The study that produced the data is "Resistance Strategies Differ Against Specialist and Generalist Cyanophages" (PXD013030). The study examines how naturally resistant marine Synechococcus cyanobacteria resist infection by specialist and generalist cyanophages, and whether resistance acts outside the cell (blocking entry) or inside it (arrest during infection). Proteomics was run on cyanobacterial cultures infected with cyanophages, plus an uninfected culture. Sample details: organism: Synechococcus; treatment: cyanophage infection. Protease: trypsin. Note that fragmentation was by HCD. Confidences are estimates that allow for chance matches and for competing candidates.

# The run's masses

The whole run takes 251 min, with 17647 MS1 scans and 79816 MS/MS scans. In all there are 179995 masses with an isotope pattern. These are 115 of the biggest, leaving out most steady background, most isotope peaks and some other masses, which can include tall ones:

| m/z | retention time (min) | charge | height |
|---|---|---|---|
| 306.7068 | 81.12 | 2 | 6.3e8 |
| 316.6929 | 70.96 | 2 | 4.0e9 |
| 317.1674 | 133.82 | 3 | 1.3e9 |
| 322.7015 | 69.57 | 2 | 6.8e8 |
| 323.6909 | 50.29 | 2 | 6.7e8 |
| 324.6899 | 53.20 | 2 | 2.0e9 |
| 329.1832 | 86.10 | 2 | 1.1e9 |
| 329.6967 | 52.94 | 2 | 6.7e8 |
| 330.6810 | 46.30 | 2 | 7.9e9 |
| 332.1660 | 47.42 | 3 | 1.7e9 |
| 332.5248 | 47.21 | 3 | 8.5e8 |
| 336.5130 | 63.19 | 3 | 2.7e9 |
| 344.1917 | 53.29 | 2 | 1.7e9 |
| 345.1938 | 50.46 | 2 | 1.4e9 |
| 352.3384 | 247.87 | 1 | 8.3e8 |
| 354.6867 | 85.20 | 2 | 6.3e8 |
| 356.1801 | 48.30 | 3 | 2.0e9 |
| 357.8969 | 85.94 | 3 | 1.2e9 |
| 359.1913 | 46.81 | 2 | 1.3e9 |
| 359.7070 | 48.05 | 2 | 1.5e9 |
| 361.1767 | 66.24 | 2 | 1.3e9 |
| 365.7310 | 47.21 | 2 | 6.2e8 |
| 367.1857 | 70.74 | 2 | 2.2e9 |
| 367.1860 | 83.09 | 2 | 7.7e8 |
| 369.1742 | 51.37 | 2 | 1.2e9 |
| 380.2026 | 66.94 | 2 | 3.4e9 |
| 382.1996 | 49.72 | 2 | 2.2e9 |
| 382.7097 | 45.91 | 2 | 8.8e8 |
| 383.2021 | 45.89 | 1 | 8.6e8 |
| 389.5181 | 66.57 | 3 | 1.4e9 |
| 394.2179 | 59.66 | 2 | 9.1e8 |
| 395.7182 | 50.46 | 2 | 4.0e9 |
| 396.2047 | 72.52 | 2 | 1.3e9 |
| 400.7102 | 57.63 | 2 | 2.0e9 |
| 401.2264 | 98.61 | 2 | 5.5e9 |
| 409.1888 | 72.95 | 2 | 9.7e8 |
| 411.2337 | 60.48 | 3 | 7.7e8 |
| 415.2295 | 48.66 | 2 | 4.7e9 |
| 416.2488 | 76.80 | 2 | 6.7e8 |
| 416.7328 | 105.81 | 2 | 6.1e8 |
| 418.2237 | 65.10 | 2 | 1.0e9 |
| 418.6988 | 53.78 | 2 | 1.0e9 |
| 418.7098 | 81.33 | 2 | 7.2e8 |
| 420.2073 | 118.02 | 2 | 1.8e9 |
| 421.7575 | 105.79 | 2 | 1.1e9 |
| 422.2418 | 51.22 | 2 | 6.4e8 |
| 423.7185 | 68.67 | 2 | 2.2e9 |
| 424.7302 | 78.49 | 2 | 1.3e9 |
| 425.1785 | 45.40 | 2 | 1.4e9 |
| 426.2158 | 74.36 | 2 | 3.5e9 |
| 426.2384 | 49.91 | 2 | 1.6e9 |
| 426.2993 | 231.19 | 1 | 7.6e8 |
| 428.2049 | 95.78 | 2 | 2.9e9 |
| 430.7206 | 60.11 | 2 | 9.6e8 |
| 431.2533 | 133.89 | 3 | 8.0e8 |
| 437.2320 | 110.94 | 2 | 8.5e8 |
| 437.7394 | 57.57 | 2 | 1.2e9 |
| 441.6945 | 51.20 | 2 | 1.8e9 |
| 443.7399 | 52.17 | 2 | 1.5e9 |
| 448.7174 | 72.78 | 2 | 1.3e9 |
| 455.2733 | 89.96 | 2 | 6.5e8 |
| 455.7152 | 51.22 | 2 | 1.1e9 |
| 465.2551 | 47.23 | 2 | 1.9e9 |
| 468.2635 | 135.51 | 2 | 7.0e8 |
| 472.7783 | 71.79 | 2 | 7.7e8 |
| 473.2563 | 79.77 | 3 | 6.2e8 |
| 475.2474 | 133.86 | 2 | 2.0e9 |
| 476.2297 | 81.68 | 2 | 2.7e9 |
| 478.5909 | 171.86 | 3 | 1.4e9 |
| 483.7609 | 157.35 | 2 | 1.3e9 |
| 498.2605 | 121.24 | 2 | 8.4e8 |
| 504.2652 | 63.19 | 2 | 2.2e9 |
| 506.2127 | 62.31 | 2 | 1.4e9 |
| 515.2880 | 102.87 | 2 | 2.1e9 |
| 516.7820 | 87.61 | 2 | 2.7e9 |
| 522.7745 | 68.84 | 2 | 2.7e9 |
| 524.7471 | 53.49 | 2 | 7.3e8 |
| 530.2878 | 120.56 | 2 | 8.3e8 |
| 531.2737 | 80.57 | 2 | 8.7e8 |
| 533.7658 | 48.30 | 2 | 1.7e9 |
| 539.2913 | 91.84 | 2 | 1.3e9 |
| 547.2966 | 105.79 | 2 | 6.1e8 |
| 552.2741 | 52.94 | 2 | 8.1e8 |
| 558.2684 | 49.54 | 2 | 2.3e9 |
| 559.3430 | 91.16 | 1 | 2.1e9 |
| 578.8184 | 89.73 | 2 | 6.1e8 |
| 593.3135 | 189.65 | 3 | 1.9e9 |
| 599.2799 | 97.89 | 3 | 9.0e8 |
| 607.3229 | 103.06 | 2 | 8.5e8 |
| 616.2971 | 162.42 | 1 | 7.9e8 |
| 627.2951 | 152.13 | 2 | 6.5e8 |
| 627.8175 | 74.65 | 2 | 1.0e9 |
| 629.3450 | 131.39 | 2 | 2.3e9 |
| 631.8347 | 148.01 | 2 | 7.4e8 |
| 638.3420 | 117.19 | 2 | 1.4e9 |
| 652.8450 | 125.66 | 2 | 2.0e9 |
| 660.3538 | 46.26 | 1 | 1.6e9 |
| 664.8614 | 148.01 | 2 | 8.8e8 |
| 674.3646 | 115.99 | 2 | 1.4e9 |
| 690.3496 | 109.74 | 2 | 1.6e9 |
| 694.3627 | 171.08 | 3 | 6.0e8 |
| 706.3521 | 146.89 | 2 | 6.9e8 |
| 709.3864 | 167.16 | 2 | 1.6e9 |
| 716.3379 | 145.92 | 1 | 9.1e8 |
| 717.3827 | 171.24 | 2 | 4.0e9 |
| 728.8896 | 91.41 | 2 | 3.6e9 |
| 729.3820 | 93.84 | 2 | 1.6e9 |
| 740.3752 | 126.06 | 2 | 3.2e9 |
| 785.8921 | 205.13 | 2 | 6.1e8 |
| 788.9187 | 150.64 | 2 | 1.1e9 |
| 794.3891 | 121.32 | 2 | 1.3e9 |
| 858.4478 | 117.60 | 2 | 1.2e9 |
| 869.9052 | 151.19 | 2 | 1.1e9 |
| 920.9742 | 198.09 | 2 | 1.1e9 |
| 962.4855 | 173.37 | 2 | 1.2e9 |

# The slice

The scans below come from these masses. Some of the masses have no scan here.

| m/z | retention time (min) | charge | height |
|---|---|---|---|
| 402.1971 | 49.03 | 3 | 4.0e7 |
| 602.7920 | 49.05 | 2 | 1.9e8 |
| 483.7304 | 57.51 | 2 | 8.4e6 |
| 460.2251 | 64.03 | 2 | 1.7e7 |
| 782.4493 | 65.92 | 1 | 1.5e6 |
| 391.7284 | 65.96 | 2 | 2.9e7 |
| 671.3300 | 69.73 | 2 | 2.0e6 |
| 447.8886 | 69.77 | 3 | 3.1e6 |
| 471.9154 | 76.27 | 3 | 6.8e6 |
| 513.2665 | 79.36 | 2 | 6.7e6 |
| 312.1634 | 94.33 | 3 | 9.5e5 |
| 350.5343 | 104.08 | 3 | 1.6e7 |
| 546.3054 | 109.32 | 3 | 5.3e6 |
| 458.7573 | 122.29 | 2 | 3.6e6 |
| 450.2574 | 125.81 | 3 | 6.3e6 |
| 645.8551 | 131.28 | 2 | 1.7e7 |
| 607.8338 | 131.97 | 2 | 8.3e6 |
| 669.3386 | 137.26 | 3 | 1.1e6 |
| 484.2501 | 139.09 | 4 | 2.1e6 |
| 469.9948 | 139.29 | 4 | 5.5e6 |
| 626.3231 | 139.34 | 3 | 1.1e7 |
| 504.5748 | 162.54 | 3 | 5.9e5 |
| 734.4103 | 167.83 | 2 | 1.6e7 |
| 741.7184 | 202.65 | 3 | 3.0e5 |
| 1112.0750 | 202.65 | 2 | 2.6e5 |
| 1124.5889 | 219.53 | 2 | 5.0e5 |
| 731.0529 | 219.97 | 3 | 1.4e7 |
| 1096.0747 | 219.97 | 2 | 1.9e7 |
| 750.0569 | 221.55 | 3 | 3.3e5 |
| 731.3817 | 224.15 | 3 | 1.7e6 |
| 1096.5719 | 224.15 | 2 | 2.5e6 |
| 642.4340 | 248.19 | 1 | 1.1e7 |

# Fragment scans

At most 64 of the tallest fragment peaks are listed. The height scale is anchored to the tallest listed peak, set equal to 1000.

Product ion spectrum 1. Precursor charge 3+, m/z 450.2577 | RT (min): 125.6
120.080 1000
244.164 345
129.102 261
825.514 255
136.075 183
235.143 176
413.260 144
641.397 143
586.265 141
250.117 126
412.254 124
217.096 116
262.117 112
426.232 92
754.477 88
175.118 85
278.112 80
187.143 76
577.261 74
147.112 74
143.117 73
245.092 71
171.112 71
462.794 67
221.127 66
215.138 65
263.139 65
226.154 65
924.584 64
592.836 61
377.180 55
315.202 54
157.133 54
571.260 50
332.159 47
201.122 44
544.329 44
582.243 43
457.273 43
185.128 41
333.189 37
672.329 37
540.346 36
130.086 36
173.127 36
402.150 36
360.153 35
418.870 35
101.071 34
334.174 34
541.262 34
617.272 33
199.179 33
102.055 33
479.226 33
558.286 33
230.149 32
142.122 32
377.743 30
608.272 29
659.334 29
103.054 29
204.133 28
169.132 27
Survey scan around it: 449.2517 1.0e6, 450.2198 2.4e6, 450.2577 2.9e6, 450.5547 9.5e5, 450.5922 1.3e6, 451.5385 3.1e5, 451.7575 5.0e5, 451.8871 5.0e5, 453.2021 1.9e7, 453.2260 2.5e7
Matches: {"FNYVALTKPAPK": "very strong, 99%"}
Fragment ions:
120.080  immonium F
129.102  y1-H2O
130.086  y1-NH3
136.075  immonium Y
143.117  int(VA-CO)
147.112  y1
157.133  int(AL-CO)
171.112  int(VA)
185.128  int(AL)
187.143  int(LT-CO)
215.138  int(LT)
226.154  y2-H2O
230.149  int(TK)
235.143  int(YV-CO)
244.164  y2
245.092  b2-NH3
250.117  int(NY-CO)
262.117  b2
263.139  int(YV)
278.112  int(NY)
315.202  y3
334.174  int(YVA)
377.180  int(NYV)
377.743  y7(2+)
412.254  y4
413.260  y8(2+)
462.794  y9(2+)
540.346  y5
544.329  y10(2+)
641.397  y6
754.477  y7
825.514  y8
924.584  y9

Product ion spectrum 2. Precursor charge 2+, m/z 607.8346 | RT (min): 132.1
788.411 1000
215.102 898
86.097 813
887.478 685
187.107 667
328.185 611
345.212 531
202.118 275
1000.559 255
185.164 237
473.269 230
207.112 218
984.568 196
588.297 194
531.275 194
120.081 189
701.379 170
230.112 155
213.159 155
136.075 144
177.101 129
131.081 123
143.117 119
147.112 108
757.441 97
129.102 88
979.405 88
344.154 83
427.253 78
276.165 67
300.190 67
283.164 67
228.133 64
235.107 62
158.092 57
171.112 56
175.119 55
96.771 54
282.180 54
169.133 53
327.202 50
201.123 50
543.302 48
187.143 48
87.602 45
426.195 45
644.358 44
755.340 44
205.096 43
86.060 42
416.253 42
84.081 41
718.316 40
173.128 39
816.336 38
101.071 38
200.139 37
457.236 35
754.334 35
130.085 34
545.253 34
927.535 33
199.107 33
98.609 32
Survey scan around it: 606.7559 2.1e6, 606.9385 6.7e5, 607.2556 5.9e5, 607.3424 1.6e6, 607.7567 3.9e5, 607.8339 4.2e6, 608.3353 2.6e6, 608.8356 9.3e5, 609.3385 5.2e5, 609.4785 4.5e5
Matches: {"DVIVSIDGAPTK": "very strong, 99%"}
Fragment ions:
84.081  immonium K-NH3
86.097  immonium L/I
129.102  y1-H2O
130.085  y1-NH3
147.112  y1
171.112  int(PT-CO)
173.128  int(SI-CO)
185.164  int(VI-CO)
187.107  a2
199.107  int(PT)
201.123  int(SI)
213.159  int(VI)
215.102  b2
300.190  a3
327.202  y3-H2O
328.185  b3
345.212  y3
416.253  y4
427.253  b4
473.269  y5
588.297  y6
701.379  y7
788.411  y8
887.478  y9
1000.559  y10

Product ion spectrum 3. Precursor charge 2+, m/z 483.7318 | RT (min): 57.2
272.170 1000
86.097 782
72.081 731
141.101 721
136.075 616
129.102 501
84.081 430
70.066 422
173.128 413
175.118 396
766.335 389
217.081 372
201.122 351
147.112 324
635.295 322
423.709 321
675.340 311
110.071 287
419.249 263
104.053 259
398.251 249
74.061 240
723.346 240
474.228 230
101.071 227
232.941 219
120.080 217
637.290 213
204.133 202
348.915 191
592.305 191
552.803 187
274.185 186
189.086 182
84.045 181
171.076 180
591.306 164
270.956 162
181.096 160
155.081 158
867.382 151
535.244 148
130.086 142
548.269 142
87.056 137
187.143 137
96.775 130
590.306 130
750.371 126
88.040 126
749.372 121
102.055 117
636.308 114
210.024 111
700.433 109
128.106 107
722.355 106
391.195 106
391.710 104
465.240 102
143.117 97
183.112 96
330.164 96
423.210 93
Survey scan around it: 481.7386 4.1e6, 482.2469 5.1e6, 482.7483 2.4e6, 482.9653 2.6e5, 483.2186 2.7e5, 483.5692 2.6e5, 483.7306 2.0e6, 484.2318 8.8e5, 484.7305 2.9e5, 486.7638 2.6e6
Matches: {"VTMSAGTDGK": "very strong, 99%"}
Fragment ions:
72.081  immonium V
74.061  immonium T
84.081  immonium K-NH3
88.040  immonium D
104.053  immonium M
129.102  y1-H2O
130.086  y1-NH3
147.112  y1
173.128  a2
183.112  b2-H2O
201.122  b2
204.133  y2
548.269  y6
635.295  y7
766.335  y8
867.382  y9

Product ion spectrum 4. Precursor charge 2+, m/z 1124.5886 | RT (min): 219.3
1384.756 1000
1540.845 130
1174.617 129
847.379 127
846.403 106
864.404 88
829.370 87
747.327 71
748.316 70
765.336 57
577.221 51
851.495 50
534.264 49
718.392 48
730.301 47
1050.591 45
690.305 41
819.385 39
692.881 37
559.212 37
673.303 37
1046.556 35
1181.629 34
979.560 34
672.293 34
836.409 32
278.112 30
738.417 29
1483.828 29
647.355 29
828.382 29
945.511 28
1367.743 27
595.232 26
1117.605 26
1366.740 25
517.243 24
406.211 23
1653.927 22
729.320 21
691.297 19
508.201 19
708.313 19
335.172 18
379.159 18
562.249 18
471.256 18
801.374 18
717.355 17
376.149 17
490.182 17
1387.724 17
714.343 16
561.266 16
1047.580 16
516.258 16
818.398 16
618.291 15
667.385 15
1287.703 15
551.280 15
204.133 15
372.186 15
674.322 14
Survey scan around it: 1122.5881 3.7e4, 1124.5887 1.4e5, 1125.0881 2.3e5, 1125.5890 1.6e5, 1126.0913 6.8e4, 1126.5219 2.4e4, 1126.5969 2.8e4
Matches: {"ETYNSLGVPIGATVQAIQAMK[+57.0215]": "weak, 60%", "ETYNSLGVPIGATVQAIQAM[+57.0215]K": "very weak, 15%"}
Fragment ions under the best match:
204.133  y1
278.112  int(YN)
335.172  y2
372.186  int(NSLG)
376.149  b3-H2O
379.159  int(TYN)
406.211  y3
508.201  b4
516.258  y4-H2O
517.243  y4-NH3
534.264  y4
577.221  b5-H2O
595.232  b5
647.355  y5
690.305  b6-H2O
691.297  b6-NH3
692.881  y13(2+)
708.313  b6
718.392  y6
747.327  b7-H2O
748.316  b7-NH3
765.336  b7
836.409  a8
846.403  b8-H2O
847.379  b8-NH3
864.404  b8
945.511  y8
1046.556  y9
1117.605  y10
1174.617  y11
1287.703  y12
1366.740  y13-H2O
1367.743  y13-NH3
1384.756  y13
1483.828  y14
1540.845  y15
1653.927  y16

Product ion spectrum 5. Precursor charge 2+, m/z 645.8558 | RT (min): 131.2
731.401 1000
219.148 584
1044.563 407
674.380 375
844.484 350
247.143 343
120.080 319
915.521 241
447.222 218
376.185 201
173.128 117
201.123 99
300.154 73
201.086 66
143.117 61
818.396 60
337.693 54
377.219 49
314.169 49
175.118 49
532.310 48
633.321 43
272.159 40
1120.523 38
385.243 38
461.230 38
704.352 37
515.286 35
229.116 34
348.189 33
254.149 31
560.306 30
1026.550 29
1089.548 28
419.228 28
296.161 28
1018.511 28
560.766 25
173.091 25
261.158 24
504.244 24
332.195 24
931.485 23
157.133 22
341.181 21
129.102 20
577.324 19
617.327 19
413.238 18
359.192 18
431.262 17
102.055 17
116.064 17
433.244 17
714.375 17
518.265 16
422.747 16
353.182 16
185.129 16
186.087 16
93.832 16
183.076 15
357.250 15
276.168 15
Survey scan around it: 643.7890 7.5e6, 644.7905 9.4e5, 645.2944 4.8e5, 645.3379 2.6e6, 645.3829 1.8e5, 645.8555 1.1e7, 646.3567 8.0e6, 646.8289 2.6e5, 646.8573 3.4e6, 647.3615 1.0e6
Matches: {"FVEALGPTVTTR": "very strong, 99%"}
Fragment ions:
102.055  immonium E
120.080  immonium F
157.133  int(AL-CO)
173.091  int(EA-CO)
173.128  int(TV-CO)
175.118  y1
183.076  int(EA-H2O)
185.129  int(AL)
201.086  int(EA)
201.123  int(TV)
219.148  a2
229.116  int(VE)
247.143  b2
276.168  y2
296.161  int(EAL-H2O)
300.154  int(VEA)
314.169  int(EAL)
337.693  y6(2+)
348.189  a3
376.185  b3
413.238  int(VEAL)
419.228  a4
422.747  y8(2+)
447.222  b4
532.310  a5
560.306  b5
577.324  y5
617.327  b6
674.380  y6
714.375  b7
731.401  y7
844.484  y8
915.521  y9
1026.550  y10-H2O
1044.563  y10

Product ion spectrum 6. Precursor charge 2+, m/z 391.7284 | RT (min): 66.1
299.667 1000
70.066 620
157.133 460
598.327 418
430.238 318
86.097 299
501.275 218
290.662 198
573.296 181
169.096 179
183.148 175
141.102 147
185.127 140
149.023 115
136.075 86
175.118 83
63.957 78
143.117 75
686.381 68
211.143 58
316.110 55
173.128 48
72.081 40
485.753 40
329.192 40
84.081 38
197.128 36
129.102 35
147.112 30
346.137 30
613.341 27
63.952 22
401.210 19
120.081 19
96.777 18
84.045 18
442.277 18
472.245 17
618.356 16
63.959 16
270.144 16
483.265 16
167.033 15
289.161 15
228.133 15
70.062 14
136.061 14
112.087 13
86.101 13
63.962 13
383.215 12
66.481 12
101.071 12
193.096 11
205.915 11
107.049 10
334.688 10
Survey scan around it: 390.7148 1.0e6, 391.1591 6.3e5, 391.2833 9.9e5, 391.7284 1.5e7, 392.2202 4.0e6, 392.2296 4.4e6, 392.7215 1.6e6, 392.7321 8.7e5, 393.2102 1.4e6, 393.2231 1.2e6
Matches: {"ALPATGPR": "very strong, 98%"}
Fragment ions:
70.066  immonium P
86.097  immonium L/I
112.087  immonium R-NH3
141.102  int(PA-CO)
157.133  a2
169.096  int(PA)
175.118  y1
183.148  int(LP-CO)
185.127  b2
211.143  int(LP)
270.144  int(PAT)
290.662  y6-H2O(2+)
299.667  y6(2+)
329.192  y3
383.215  precursor-NH3(2+)
430.238  y4
483.265  y5-H2O
501.275  y5
598.327  y6

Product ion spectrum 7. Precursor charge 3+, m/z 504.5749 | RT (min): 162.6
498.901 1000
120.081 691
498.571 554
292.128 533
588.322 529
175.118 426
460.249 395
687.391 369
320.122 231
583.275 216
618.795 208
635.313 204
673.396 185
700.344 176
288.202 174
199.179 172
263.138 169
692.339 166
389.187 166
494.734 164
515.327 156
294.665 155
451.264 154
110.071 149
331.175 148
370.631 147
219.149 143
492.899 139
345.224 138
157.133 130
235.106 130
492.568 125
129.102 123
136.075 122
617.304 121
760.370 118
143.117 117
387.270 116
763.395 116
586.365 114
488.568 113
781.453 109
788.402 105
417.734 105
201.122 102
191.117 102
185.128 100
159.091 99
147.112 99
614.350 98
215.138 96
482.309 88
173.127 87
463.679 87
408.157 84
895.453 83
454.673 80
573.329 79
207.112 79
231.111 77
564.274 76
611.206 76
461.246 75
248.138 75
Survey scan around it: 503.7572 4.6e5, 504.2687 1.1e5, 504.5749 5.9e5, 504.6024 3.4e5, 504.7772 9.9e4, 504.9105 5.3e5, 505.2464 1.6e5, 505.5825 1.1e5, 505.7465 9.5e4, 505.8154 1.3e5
Matches: {"QFAPEEVSAQVLR with a calcium ion in place of two protons (+37.947 Da) (unlocalised)": "strong, 90%"}
Fragment ions:
120.081  immonium F
175.118  y1
248.138  a2
288.202  y2
387.270  y3
389.187  y10(3+)
498.571  precursor-H2O(3+)
498.901  precursor-NH3(3+)
515.327  y4
583.275  y10(2+)
586.365  y5
611.206  b5
618.795  y11(2+)
673.396  y6

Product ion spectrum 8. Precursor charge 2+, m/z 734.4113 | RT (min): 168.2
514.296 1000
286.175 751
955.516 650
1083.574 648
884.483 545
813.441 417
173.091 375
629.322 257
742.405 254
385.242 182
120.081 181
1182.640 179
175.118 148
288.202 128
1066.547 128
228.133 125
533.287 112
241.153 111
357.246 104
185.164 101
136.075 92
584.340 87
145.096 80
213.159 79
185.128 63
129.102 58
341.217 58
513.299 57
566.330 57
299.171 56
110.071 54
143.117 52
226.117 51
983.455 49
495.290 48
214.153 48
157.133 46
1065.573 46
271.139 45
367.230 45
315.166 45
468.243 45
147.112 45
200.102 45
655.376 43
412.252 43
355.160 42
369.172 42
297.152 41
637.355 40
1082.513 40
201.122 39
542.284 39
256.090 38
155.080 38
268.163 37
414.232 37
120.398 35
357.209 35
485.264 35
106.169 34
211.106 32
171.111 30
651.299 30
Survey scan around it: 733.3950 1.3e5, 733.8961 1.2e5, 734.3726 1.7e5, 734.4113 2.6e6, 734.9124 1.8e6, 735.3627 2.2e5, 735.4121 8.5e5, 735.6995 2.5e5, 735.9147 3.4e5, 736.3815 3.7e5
Matches: {"TALVQAAALDPELR": "very strong, 99%"}
Fragment ions:
145.096  a2
155.080  b2-H2O
157.133  int(AL-CO)
173.091  b2
175.118  y1
185.128  int(AL)
185.164  int(LV-CO)
200.102  int(QA)
213.159  int(LV)
228.133  int(VQ)
268.163  b3-H2O
271.139  int(QAA)
286.175  b3
288.202  y2
299.171  int(VQA)
341.217  int(LVQ)
357.246  a4
367.230  b4-H2O
385.242  b4
412.252  int(ALVQ)
495.290  b5-H2O
513.299  b5
514.296  y4
533.287  y10-H2O(2+)
566.330  b6-H2O
584.340  b6
629.322  y5
655.376  b7
742.405  y6
813.441  y7
884.483  y8
955.516  y9
1065.573  y10-H2O
1066.547  y10-NH3
1083.574  y10
1182.640  y11

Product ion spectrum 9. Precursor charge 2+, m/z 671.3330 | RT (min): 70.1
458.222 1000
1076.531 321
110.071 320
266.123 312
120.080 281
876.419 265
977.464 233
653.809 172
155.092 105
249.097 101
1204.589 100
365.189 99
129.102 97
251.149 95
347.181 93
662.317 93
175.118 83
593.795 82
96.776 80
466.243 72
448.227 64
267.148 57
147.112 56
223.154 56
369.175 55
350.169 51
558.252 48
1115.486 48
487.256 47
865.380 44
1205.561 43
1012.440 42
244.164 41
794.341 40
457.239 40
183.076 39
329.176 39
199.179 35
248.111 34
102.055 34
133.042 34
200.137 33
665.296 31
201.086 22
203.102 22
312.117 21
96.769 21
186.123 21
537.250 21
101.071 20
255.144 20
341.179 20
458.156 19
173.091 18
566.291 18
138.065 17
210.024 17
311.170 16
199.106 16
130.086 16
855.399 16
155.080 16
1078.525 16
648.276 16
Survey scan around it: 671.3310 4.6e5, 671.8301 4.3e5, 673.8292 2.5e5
Matches: {"HQVTPYEGASPR": "very strong, 99%"}
Fragment ions:
101.071  immonium Q
102.055  immonium E
110.071  immonium H
175.118  y1
199.106  int(TP)
248.111  b2-H2O
249.097  b2-NH3
255.144  y2-NH3
266.123  b2
347.181  b3-H2O
365.189  b3
448.227  b4-H2O
466.243  b4
487.256  y5
593.795  y11-H2O(2+)
662.317  precursor-H2O(2+)
855.399  b7
876.419  y8
977.464  y9
1076.531  y10
1204.589  y11

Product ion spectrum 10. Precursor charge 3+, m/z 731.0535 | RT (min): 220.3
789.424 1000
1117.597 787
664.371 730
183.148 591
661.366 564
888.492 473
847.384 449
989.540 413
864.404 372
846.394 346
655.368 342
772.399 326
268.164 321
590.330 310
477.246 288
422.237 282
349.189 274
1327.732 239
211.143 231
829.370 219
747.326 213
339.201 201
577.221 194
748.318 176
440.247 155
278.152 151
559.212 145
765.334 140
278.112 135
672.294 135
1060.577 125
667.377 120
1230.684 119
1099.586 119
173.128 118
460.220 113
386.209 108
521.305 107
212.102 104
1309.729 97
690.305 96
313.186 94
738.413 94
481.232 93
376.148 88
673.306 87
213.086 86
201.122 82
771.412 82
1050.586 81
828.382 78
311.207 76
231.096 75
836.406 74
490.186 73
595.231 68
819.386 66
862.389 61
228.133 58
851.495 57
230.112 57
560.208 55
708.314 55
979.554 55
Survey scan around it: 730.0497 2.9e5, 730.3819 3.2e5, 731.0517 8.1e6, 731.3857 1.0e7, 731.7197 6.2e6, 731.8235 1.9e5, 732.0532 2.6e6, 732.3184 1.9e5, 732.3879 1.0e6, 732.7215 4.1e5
Matches: {"ETYNSLGVPIGATVQAIQAMK": "very strong, 99%"}
Fragment ions:
173.128  int(SL-CO)
183.148  int(PI-CO)
201.122  int(SL)
211.143  int(PI)
212.102  int(GAT-H2O)
213.086  b2-H2O
228.133  int(VQ)
230.112  int(GAT)
231.096  b2
268.164  int(PIG)
278.112  int(YN)
278.152  y2
313.186  int(QAI)
339.201  int(PIGA)
349.189  y3
376.148  b3-H2O
440.247  int(PIGAT)
460.220  y4-NH3
477.246  y4
490.186  b4-H2O
577.221  b5-H2O
590.330  y5
595.231  b5
655.368  y13-H2O(2+)
661.366  y6
664.371  y13(2+)
690.305  b6-H2O
708.314  b6
747.326  b7-H2O
748.318  b7-NH3
765.334  b7
772.399  y7-NH3
789.424  y7
836.406  a8
846.394  b8-H2O
847.384  b8-NH3
864.404  b8
888.492  y8
989.540  y9
1060.577  y10
1099.586  y11-H2O
1117.597  y11
1230.684  y12
1309.729  y13-H2O
1327.732  y13

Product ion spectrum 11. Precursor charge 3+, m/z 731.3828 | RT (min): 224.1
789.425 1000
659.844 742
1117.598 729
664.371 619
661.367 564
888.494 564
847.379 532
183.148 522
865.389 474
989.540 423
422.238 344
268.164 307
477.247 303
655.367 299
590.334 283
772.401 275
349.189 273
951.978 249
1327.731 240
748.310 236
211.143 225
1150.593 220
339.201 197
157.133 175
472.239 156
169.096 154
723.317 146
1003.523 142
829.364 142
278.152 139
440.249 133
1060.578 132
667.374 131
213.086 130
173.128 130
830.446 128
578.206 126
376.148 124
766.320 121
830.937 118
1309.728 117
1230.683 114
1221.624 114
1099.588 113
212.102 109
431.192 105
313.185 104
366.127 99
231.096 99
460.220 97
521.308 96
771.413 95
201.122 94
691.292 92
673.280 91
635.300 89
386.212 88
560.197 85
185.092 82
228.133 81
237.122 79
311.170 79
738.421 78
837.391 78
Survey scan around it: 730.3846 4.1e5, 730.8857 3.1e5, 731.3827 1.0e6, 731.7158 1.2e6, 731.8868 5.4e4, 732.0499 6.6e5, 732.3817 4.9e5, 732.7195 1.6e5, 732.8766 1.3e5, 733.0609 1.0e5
Relative to scan 10, this peptide measures about 0.99 Da heavier. Shared peaks include scan 10's y7, y8, y9, y10, y11, y12, y13 and y13(2+). Moved by the same mass: that scan's b7 to 766.320, b8 to 865.389.
Matches: {"ETYN[+0.9840]SLGVPIGATVQAIQAMK": "strong, 95%"}
Fragment ions:
173.128  int(SL-CO)
183.148  int(PI-CO)
201.122  int(SL)
211.143  int(PI)
213.086  b2-H2O
228.133  int(VQ)
231.096  b2
268.164  int(PIG)
278.152  y2
313.185  int(QAI)
339.201  int(PIGA)
349.189  y3
366.127  int(YN[+0.9840]S)
376.148  b3-H2O
440.249  int(PIGAT)
460.220  y4-NH3
477.247  y4
578.206  b5-H2O
590.334  y5
655.367  y13-H2O(2+)
661.367  y6
664.371  y13(2+)
691.292  b6-H2O
748.310  b7-H2O
766.320  b7
772.401  y7-NH3
789.425  y7
837.391  a8
847.379  b8-H2O
865.389  b8
888.494  y8
989.540  y9
1060.578  y10
1099.588  y11-H2O
1117.598  y11
1230.683  y12
1309.728  y13-H2O
1327.731  y13

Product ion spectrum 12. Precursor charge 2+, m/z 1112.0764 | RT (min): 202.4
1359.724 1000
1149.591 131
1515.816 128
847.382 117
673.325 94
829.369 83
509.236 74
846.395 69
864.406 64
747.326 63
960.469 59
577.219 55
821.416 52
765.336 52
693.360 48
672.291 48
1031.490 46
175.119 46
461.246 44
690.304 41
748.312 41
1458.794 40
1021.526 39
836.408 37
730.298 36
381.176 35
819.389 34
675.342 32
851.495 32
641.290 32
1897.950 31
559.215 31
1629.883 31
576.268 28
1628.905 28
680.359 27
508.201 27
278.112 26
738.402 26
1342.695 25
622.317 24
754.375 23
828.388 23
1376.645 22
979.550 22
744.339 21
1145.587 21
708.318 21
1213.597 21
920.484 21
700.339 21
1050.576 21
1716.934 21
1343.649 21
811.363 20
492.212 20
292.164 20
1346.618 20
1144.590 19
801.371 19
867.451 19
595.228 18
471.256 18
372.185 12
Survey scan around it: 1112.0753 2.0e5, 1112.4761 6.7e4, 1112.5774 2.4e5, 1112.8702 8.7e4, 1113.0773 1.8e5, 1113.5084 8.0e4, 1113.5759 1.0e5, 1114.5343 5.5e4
Relative to scan 10, the neutral mass is about 32.00 Da heavier. Shared peaks include scan 10's b5, b6, b7 and b8. Moved by the same mass: scan 10's y4 to 509.236, y5 to 622.317, y6 to 693.360, y7 to 821.416, y8 to 920.484.
Matches: {"ETYNSLGVPIGATVQAIQAM[+31.9898]K": "strong, 90%"}
Fragment ions:
278.112  int(YN)
372.185  int(NSLG)
381.176  y3
492.212  y4-NH3
508.201  b4
509.236  y4
577.219  b5-H2O
595.228  b5
622.317  y5
680.359  y13(2+)
690.304  b6-H2O
693.360  y6
708.318  b6
747.326  b7-H2O
748.312  b7-NH3
765.336  b7
821.416  y7
836.408  a8
846.395  b8-H2O
847.382  b8-NH3
864.406  b8
920.484  y8
1021.526  y9
1149.591  y11
1342.695  y13-NH3
1359.724  y13
1458.794  y14
1515.816  y15
1628.905  y16

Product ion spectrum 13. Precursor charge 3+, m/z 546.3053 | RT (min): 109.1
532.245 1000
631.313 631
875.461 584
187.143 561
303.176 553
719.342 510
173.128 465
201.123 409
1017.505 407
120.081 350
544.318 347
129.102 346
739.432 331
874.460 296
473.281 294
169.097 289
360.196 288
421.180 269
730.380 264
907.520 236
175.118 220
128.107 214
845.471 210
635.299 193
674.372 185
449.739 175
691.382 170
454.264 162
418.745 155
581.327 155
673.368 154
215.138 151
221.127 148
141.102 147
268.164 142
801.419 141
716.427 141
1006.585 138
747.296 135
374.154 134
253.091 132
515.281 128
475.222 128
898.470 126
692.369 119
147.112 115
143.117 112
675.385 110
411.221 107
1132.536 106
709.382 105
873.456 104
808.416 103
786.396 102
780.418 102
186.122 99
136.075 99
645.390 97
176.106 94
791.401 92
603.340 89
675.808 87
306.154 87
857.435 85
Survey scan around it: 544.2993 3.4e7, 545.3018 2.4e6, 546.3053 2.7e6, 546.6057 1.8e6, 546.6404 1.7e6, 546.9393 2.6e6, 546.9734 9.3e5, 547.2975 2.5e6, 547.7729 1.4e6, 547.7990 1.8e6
Matches: {"LSKEPLAPAVVGGDQR": "very strong, 99%"}
Fragment ions:
173.128  a2
175.118  y1
201.123  b2
268.164  int(PAV)
303.176  y2
411.221  int(EPLA)
418.745  b8(2+)
449.739  y9(2+)
454.264  b9(2+)
475.222  y4
532.245  y5
631.313  y6
730.380  y7
739.432  b7
801.419  y8
898.470  y9
907.520  b9
1006.585  b10

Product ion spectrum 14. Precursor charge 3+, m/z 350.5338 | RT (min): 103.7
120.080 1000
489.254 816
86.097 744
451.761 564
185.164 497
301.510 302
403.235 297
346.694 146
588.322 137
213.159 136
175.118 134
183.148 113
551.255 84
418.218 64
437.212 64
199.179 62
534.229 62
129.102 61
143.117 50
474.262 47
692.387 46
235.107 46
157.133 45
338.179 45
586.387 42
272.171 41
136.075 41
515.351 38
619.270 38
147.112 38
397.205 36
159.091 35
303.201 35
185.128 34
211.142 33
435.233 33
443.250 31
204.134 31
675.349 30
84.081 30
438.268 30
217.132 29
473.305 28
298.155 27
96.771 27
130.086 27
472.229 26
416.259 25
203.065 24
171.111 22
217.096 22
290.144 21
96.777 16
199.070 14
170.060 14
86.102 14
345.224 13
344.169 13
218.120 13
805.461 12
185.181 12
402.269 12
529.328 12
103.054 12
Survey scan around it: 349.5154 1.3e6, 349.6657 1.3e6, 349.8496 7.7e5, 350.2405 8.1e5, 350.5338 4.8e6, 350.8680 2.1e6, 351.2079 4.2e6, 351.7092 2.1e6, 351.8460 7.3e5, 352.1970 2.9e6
Matches: {"FPIYTRPR": "very strong, 99%"}
Fragment ions:
86.097  immonium L/I
120.080  immonium F
136.075  immonium Y
175.118  y1
183.148  int(PI-CO)
211.142  int(PI)
217.132  a2
272.171  y2
301.510  y7(3+)
338.179  y5-NH3(2+)
346.694  y5(2+)
403.235  y6(2+)
443.250  y7-NH3(2+)
451.761  y7(2+)
675.349  y5-NH3
692.387  y5
805.461  y6

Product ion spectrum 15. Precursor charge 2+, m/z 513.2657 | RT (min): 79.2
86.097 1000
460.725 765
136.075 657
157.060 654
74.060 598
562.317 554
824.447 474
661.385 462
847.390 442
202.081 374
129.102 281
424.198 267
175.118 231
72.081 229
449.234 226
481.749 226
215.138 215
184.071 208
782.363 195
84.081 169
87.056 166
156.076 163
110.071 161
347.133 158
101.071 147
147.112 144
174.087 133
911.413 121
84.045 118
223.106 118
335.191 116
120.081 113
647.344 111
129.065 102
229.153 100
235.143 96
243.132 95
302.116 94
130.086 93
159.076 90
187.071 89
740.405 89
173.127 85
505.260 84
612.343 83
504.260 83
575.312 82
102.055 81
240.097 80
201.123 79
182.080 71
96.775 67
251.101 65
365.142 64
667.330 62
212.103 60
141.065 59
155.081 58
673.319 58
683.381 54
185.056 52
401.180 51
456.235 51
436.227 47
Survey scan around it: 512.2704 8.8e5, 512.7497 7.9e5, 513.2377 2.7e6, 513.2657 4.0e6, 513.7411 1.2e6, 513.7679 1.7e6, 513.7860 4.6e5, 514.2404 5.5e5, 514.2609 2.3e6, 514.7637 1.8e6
Matches: {"[+57.0215]-GSYVLNSTK": "moderate, 70%"}
Fragment ions:
72.081  immonium V
74.060  immonium T
84.081  immonium K-NH3
86.097  immonium L/I
87.056  a1
129.102  y1-H2O
130.086  y1-NH3
136.075  immonium Y
147.112  y1
174.087  a2
184.071  b2-H2O
202.081  b2
223.106  int(SY-CO)
251.101  int(SY)
335.191  y3
347.133  b3-H2O
365.142  b3
449.234  y4
504.260  precursor-H2O(2+)
562.317  y5
661.385  y6
824.447  y7

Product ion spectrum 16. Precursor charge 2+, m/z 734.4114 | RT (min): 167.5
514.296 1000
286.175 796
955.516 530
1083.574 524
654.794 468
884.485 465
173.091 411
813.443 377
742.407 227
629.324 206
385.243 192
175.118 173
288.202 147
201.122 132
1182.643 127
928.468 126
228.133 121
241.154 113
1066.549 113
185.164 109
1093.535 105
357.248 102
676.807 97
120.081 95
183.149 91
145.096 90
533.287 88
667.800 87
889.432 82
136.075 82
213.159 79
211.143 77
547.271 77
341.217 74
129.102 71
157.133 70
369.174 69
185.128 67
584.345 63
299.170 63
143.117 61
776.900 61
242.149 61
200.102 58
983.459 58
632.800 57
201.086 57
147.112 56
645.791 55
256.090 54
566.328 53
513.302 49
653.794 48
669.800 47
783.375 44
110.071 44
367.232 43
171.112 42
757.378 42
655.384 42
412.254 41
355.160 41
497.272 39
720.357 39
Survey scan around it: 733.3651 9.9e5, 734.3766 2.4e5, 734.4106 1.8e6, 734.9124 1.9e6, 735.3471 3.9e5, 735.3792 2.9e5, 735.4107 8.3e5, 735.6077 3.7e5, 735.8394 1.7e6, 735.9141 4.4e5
Same precursor as scan 8. Shared peaks include that scan's y4, y5, y6, y7, y8, y9, y10 and y11.
Matches: {"TALVQAAALDPELR": "very strong, 99%"}
Fragment ions:
145.096  a2
157.133  int(AL-CO)
173.091  b2
175.118  y1
185.128  int(AL)
185.164  int(LV-CO)
200.102  int(QA)
213.159  int(LV)
228.133  int(VQ)
286.175  b3
288.202  y2
299.170  int(VQA)
341.217  int(LVQ)
357.248  a4
367.232  b4-H2O
385.243  b4
412.254  int(ALVQ)
497.272  y4-NH3
513.302  b5
514.296  y4
533.287  y10-H2O(2+)
566.328  b6-H2O
629.324  y5
742.407  y6
813.443  y7
884.485  y8
955.516  y9
1066.549  y10-NH3
1083.574  y10
1182.643  y11

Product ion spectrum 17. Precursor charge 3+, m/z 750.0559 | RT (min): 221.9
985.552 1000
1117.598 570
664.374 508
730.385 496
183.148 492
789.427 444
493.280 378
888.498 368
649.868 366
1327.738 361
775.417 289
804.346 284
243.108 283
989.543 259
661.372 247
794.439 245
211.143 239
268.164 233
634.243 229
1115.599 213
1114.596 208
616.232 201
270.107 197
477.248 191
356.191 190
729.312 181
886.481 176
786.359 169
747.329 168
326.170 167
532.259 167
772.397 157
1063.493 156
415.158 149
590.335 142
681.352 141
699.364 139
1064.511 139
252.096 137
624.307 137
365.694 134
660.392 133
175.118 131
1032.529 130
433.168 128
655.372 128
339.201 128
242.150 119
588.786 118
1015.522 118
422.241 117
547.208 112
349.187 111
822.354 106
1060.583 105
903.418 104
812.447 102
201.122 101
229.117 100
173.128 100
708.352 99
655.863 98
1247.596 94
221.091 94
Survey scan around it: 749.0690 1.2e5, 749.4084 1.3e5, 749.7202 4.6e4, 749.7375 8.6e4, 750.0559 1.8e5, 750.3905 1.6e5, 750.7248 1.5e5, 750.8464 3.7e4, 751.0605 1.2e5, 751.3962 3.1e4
Matches: {"[+57.0215]-ETYNSLGVPIGATVQAIQAMK": "weak, 45%", "E[+57.0215]TYNSLGVPIGATVQAIQAMK": "very weak, 25%"}
Fragment ions under the best match:
242.150  int(IGA)
268.164  int(PIG)
270.107  b2-H2O
339.201  int(PIGA)
349.187  y3
433.168  b3-H2O
477.248  y4
547.208  b4-H2O
590.335  y5
634.243  b5-H2O
655.372  y13-H2O(2+)
655.863  y13-NH3(2+)
661.372  y6
664.374  y13(2+)
747.329  b6-H2O
772.397  y7-NH3
789.427  y7
804.346  b7-H2O
822.354  b7
888.498  y8
903.418  b8-H2O
989.543  y9
1060.583  y10
1117.598  y11
1327.738  y13

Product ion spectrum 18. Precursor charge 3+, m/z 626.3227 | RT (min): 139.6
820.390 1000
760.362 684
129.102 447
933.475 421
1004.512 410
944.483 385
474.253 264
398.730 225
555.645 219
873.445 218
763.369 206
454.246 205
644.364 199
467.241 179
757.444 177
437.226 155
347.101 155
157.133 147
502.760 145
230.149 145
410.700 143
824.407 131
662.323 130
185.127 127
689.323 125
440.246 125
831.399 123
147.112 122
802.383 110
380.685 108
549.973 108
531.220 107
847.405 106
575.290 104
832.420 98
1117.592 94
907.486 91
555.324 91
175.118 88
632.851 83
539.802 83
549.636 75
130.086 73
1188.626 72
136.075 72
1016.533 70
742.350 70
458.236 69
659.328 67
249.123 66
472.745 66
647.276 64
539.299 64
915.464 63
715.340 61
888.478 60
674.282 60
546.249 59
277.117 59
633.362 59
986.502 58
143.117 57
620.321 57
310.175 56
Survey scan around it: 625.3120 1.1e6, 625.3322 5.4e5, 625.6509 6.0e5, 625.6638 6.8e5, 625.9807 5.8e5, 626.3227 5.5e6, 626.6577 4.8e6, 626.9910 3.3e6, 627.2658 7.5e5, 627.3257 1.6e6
Matches: {"TKC[+57.0215]DALAIAIGTSHGAYK": "very strong, 99%"}
Fragment ions:
129.102  y1-H2O
130.086  y1-NH3
136.075  immonium Y
147.112  y1
157.133  int(AL-CO)
185.127  int(AL)
230.149  b2
310.175  y2
347.101  int(C[+57.0215]DA)
380.685  b7(2+)
410.700  y8(2+)
437.226  b8(2+)
458.236  y9-H2O(2+)
467.241  y9(2+)
472.745  b9(2+)
502.760  y10(2+)
575.290  y5
620.321  precursor-H2O(3+)
662.323  y6
689.323  b6
742.350  b7-H2O
760.362  b7
763.369  y7
802.383  y8-H2O
820.390  y8
824.407  y16(2+)
873.445  b8
915.464  y9-H2O
933.475  y9
944.483  b9
986.502  y10-H2O
1004.512  y10
1117.592  y11
1188.626  y12

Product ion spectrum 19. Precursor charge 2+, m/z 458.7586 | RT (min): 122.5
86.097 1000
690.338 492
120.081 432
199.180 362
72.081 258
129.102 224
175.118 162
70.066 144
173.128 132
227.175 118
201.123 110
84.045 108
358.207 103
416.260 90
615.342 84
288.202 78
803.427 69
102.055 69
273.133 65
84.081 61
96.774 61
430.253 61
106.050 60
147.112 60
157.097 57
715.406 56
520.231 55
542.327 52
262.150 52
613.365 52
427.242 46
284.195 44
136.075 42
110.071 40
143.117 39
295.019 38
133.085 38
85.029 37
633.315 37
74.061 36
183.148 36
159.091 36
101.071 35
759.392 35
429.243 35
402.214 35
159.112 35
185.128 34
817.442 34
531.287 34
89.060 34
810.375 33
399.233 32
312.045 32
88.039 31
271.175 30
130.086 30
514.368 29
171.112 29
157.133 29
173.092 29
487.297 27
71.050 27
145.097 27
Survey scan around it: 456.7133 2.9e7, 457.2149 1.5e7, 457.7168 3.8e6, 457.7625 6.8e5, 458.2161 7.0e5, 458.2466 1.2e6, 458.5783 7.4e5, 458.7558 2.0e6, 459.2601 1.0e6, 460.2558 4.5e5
Matches: {"LLGLEESR": "very strong, 99%"}
Fragment ions:
84.045  immonium E-H2O
86.097  immonium L/I
102.055  immonium E
143.117  int(LG-CO)
171.112  int(LG)
175.118  y1
199.180  a2
227.175  b2
262.150  y2
284.195  b3
402.214  y7(2+)
520.231  y4
633.315  y5
690.338  y6
803.427  y7

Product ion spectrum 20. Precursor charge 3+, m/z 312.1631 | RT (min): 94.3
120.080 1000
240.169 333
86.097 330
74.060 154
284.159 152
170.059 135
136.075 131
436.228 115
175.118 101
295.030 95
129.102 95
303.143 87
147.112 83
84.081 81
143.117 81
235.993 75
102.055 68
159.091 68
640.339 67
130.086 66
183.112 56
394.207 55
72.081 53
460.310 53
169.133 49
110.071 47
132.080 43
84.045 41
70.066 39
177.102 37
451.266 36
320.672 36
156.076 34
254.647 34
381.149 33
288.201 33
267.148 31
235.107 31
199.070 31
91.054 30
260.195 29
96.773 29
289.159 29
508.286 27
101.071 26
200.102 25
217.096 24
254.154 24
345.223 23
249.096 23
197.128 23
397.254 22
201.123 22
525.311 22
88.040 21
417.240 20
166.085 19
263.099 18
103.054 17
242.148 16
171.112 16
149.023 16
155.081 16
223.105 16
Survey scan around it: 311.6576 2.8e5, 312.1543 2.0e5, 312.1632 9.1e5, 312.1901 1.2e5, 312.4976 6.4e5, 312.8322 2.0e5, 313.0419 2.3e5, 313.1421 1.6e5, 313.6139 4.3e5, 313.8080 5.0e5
Matches: {"FFDQHLK": "very strong, 99%"}
Fragment ions:
74.060  y1(2+)
84.045  immonium Q-NH3
84.081  immonium K-NH3
86.097  immonium L/I
88.040  immonium D
101.071  immonium Q
110.071  immonium H
120.080  immonium F
129.102  y1-H2O
130.086  y1-NH3
147.112  y1
235.107  int(FD-CO)
254.647  y4-NH3(2+)
260.195  y2
263.099  int(FD)
267.148  a2
320.672  y5(2+)
381.149  int(DQH)
394.207  y6(2+)
397.254  y3
508.286  y4-NH3
525.311  y4
640.339  y5

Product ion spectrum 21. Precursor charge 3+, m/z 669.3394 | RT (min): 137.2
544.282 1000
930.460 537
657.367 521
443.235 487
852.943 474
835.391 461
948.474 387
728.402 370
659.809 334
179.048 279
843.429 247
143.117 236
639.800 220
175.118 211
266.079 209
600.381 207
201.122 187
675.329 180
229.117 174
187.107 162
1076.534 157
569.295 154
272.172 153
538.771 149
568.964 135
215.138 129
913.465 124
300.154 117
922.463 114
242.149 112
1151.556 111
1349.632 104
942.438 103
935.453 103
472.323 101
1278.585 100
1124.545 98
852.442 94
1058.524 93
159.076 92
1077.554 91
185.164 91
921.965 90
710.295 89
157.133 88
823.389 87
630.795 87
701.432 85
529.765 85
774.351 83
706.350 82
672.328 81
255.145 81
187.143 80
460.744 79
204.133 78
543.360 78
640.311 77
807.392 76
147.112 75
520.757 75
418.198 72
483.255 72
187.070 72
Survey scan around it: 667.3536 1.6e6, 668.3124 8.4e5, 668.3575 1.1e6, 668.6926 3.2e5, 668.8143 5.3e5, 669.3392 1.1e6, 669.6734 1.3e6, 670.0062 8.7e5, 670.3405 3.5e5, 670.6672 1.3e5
Matches: {"YGTDRLEIQSDALTGNPR": "very strong, 99%"}
Fragment ions:
159.076  int(GT)
175.118  y1
187.070  int(DA)
187.143  int(LT-CO)
215.138  int(LT)
242.149  int(IQ)
255.145  y2-NH3
272.172  y2
300.154  int(DAL)
418.198  b7(2+)
443.235  y4
520.757  y10-H2O(2+)
529.765  y10(2+)
538.771  b9(2+)
544.282  y5
630.795  b11-H2O(2+)
639.800  b11(2+)
657.367  y6
706.350  b6
728.402  y7
807.392  a7
835.391  b7
843.429  y8
921.965  y17(2+)
922.463  y17(2+) M+1
930.460  y9
948.474  b8
1058.524  y10
1076.534  b9
1278.585  b11
1349.632  b12

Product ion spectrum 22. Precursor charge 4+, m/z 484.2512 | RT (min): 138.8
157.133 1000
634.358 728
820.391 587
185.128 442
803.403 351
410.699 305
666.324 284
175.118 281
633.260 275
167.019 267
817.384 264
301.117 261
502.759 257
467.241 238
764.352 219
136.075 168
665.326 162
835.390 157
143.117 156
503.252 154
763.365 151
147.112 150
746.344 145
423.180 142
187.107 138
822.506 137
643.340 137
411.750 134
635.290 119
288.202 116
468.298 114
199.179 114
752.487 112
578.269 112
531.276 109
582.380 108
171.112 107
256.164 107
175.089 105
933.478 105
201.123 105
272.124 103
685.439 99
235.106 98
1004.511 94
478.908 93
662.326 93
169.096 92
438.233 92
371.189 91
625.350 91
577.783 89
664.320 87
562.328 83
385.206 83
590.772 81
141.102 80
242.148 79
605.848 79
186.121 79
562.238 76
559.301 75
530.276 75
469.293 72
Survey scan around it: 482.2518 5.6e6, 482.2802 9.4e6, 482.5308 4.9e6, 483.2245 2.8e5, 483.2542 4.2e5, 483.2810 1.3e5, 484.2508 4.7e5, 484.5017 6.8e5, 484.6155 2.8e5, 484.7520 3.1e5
Matches: {"TK[+57.0215]C[+57.0215]DALAIAIGTSHGAYK": "very weak, 30%", "[+57.0215]-TKC[+57.0215]DALAIAIGTSHGAYK": "very weak, 30%", "TKC[+57.0215]D[+57.0215]ALAIAIGTSHGAYK": "very weak, 5%"}
Fragment ions under the best match:
136.075  immonium Y
147.112  y1
242.148  int(AIG)
256.164  int(ALA)
371.189  int(DALA)
410.699  y8(2+)
438.233  y4
467.241  y9(2+)
502.759  y10(2+)
559.301  y11(2+)
633.260  b5
662.326  y6
746.344  b6
763.365  y7
817.384  b7
820.391  y8
933.478  y9
1004.511  y10

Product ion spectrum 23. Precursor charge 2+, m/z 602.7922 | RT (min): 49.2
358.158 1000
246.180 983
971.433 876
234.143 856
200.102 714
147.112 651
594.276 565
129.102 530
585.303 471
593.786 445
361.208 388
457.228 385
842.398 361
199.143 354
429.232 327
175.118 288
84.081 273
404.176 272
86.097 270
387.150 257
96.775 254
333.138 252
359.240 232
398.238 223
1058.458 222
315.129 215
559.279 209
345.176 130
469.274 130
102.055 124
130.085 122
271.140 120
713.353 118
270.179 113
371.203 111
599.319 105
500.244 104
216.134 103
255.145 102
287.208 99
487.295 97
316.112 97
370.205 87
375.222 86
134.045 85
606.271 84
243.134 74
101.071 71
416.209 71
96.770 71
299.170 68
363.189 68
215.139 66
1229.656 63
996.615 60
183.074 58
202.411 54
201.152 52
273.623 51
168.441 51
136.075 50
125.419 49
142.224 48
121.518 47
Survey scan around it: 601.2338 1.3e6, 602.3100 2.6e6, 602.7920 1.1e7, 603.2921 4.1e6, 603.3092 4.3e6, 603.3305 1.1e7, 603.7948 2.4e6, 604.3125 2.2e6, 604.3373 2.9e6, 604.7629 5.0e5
Matches: {"RVDEVNEESK": "very strong, 99%"}
Fragment ions:
84.081  immonium K-NH3
102.055  immonium E
129.102  y1-H2O
130.085  y1-NH3
147.112  y1
216.134  y2-H2O
234.143  y2
345.176  y3-H2O
363.189  y3
371.203  b3
500.244  b4
593.786  precursor-H2O(2+)
594.276  precursor-NH3(2+)
599.319  b5
606.271  y5
713.353  b6
842.398  b7
971.433  b8

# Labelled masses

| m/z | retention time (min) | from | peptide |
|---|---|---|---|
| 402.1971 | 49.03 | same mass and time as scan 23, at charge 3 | RVDEVNEESK |
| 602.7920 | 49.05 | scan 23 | RVDEVNEESK |
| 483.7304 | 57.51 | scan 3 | VTMSAGTDGK |
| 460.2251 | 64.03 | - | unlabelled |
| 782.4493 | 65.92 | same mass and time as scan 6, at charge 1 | ALPATGPR |
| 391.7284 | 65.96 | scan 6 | ALPATGPR |
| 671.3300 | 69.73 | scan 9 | HQVTPYEGASPR |
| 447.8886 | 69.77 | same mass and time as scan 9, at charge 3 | HQVTPYEGASPR |
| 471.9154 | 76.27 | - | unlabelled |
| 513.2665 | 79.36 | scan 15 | [+57.0215]-GSYVLNSTK (uncertain) |
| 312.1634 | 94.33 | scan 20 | FFDQHLK |
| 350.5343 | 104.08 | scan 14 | FPIYTRPR |
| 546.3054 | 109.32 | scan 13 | LSKEPLAPAVVGGDQR |
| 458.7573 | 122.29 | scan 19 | LLGLEESR |
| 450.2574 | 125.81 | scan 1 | FNYVALTKPAPK |
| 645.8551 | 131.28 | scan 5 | FVEALGPTVTTR |
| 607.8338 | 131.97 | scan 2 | DVIVSIDGAPTK |
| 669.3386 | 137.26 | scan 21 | YGTDRLEIQSDALTGNPR |
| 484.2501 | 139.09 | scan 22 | TK[+57.0215]C[+57.0215]DALAIAIGTSHGAYK (only a guess) |
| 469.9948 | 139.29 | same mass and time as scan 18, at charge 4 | TKC[+57.0215]DALAIAIGTSHGAYK |
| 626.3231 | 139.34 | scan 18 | TKC[+57.0215]DALAIAIGTSHGAYK |
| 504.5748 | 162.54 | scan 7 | QFAPEEVSAQVLR, carrying a calcium ion in place of two protons (+37.947 Da) at an undetermined site |
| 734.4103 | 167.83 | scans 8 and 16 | TALVQAAALDPELR |
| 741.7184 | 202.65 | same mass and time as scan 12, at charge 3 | ETYNSLGVPIGATVQAIQAM[+31.9898]K |
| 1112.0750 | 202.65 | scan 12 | ETYNSLGVPIGATVQAIQAM[+31.9898]K |
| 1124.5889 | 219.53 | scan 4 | ETYNSLGVPIGATVQAIQAMK[+57.0215] (uncertain) |
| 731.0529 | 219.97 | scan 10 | ETYNSLGVPIGATVQAIQAMK |
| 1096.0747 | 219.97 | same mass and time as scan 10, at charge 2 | ETYNSLGVPIGATVQAIQAMK |
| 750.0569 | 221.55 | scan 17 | [+57.0215]-ETYNSLGVPIGATVQAIQAMK (only a guess) |
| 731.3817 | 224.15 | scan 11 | ETYN[+0.9840]SLGVPIGATVQAIQAMK |
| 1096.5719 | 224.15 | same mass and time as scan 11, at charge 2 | ETYN[+0.9840]SLGVPIGATVQAIQAMK |
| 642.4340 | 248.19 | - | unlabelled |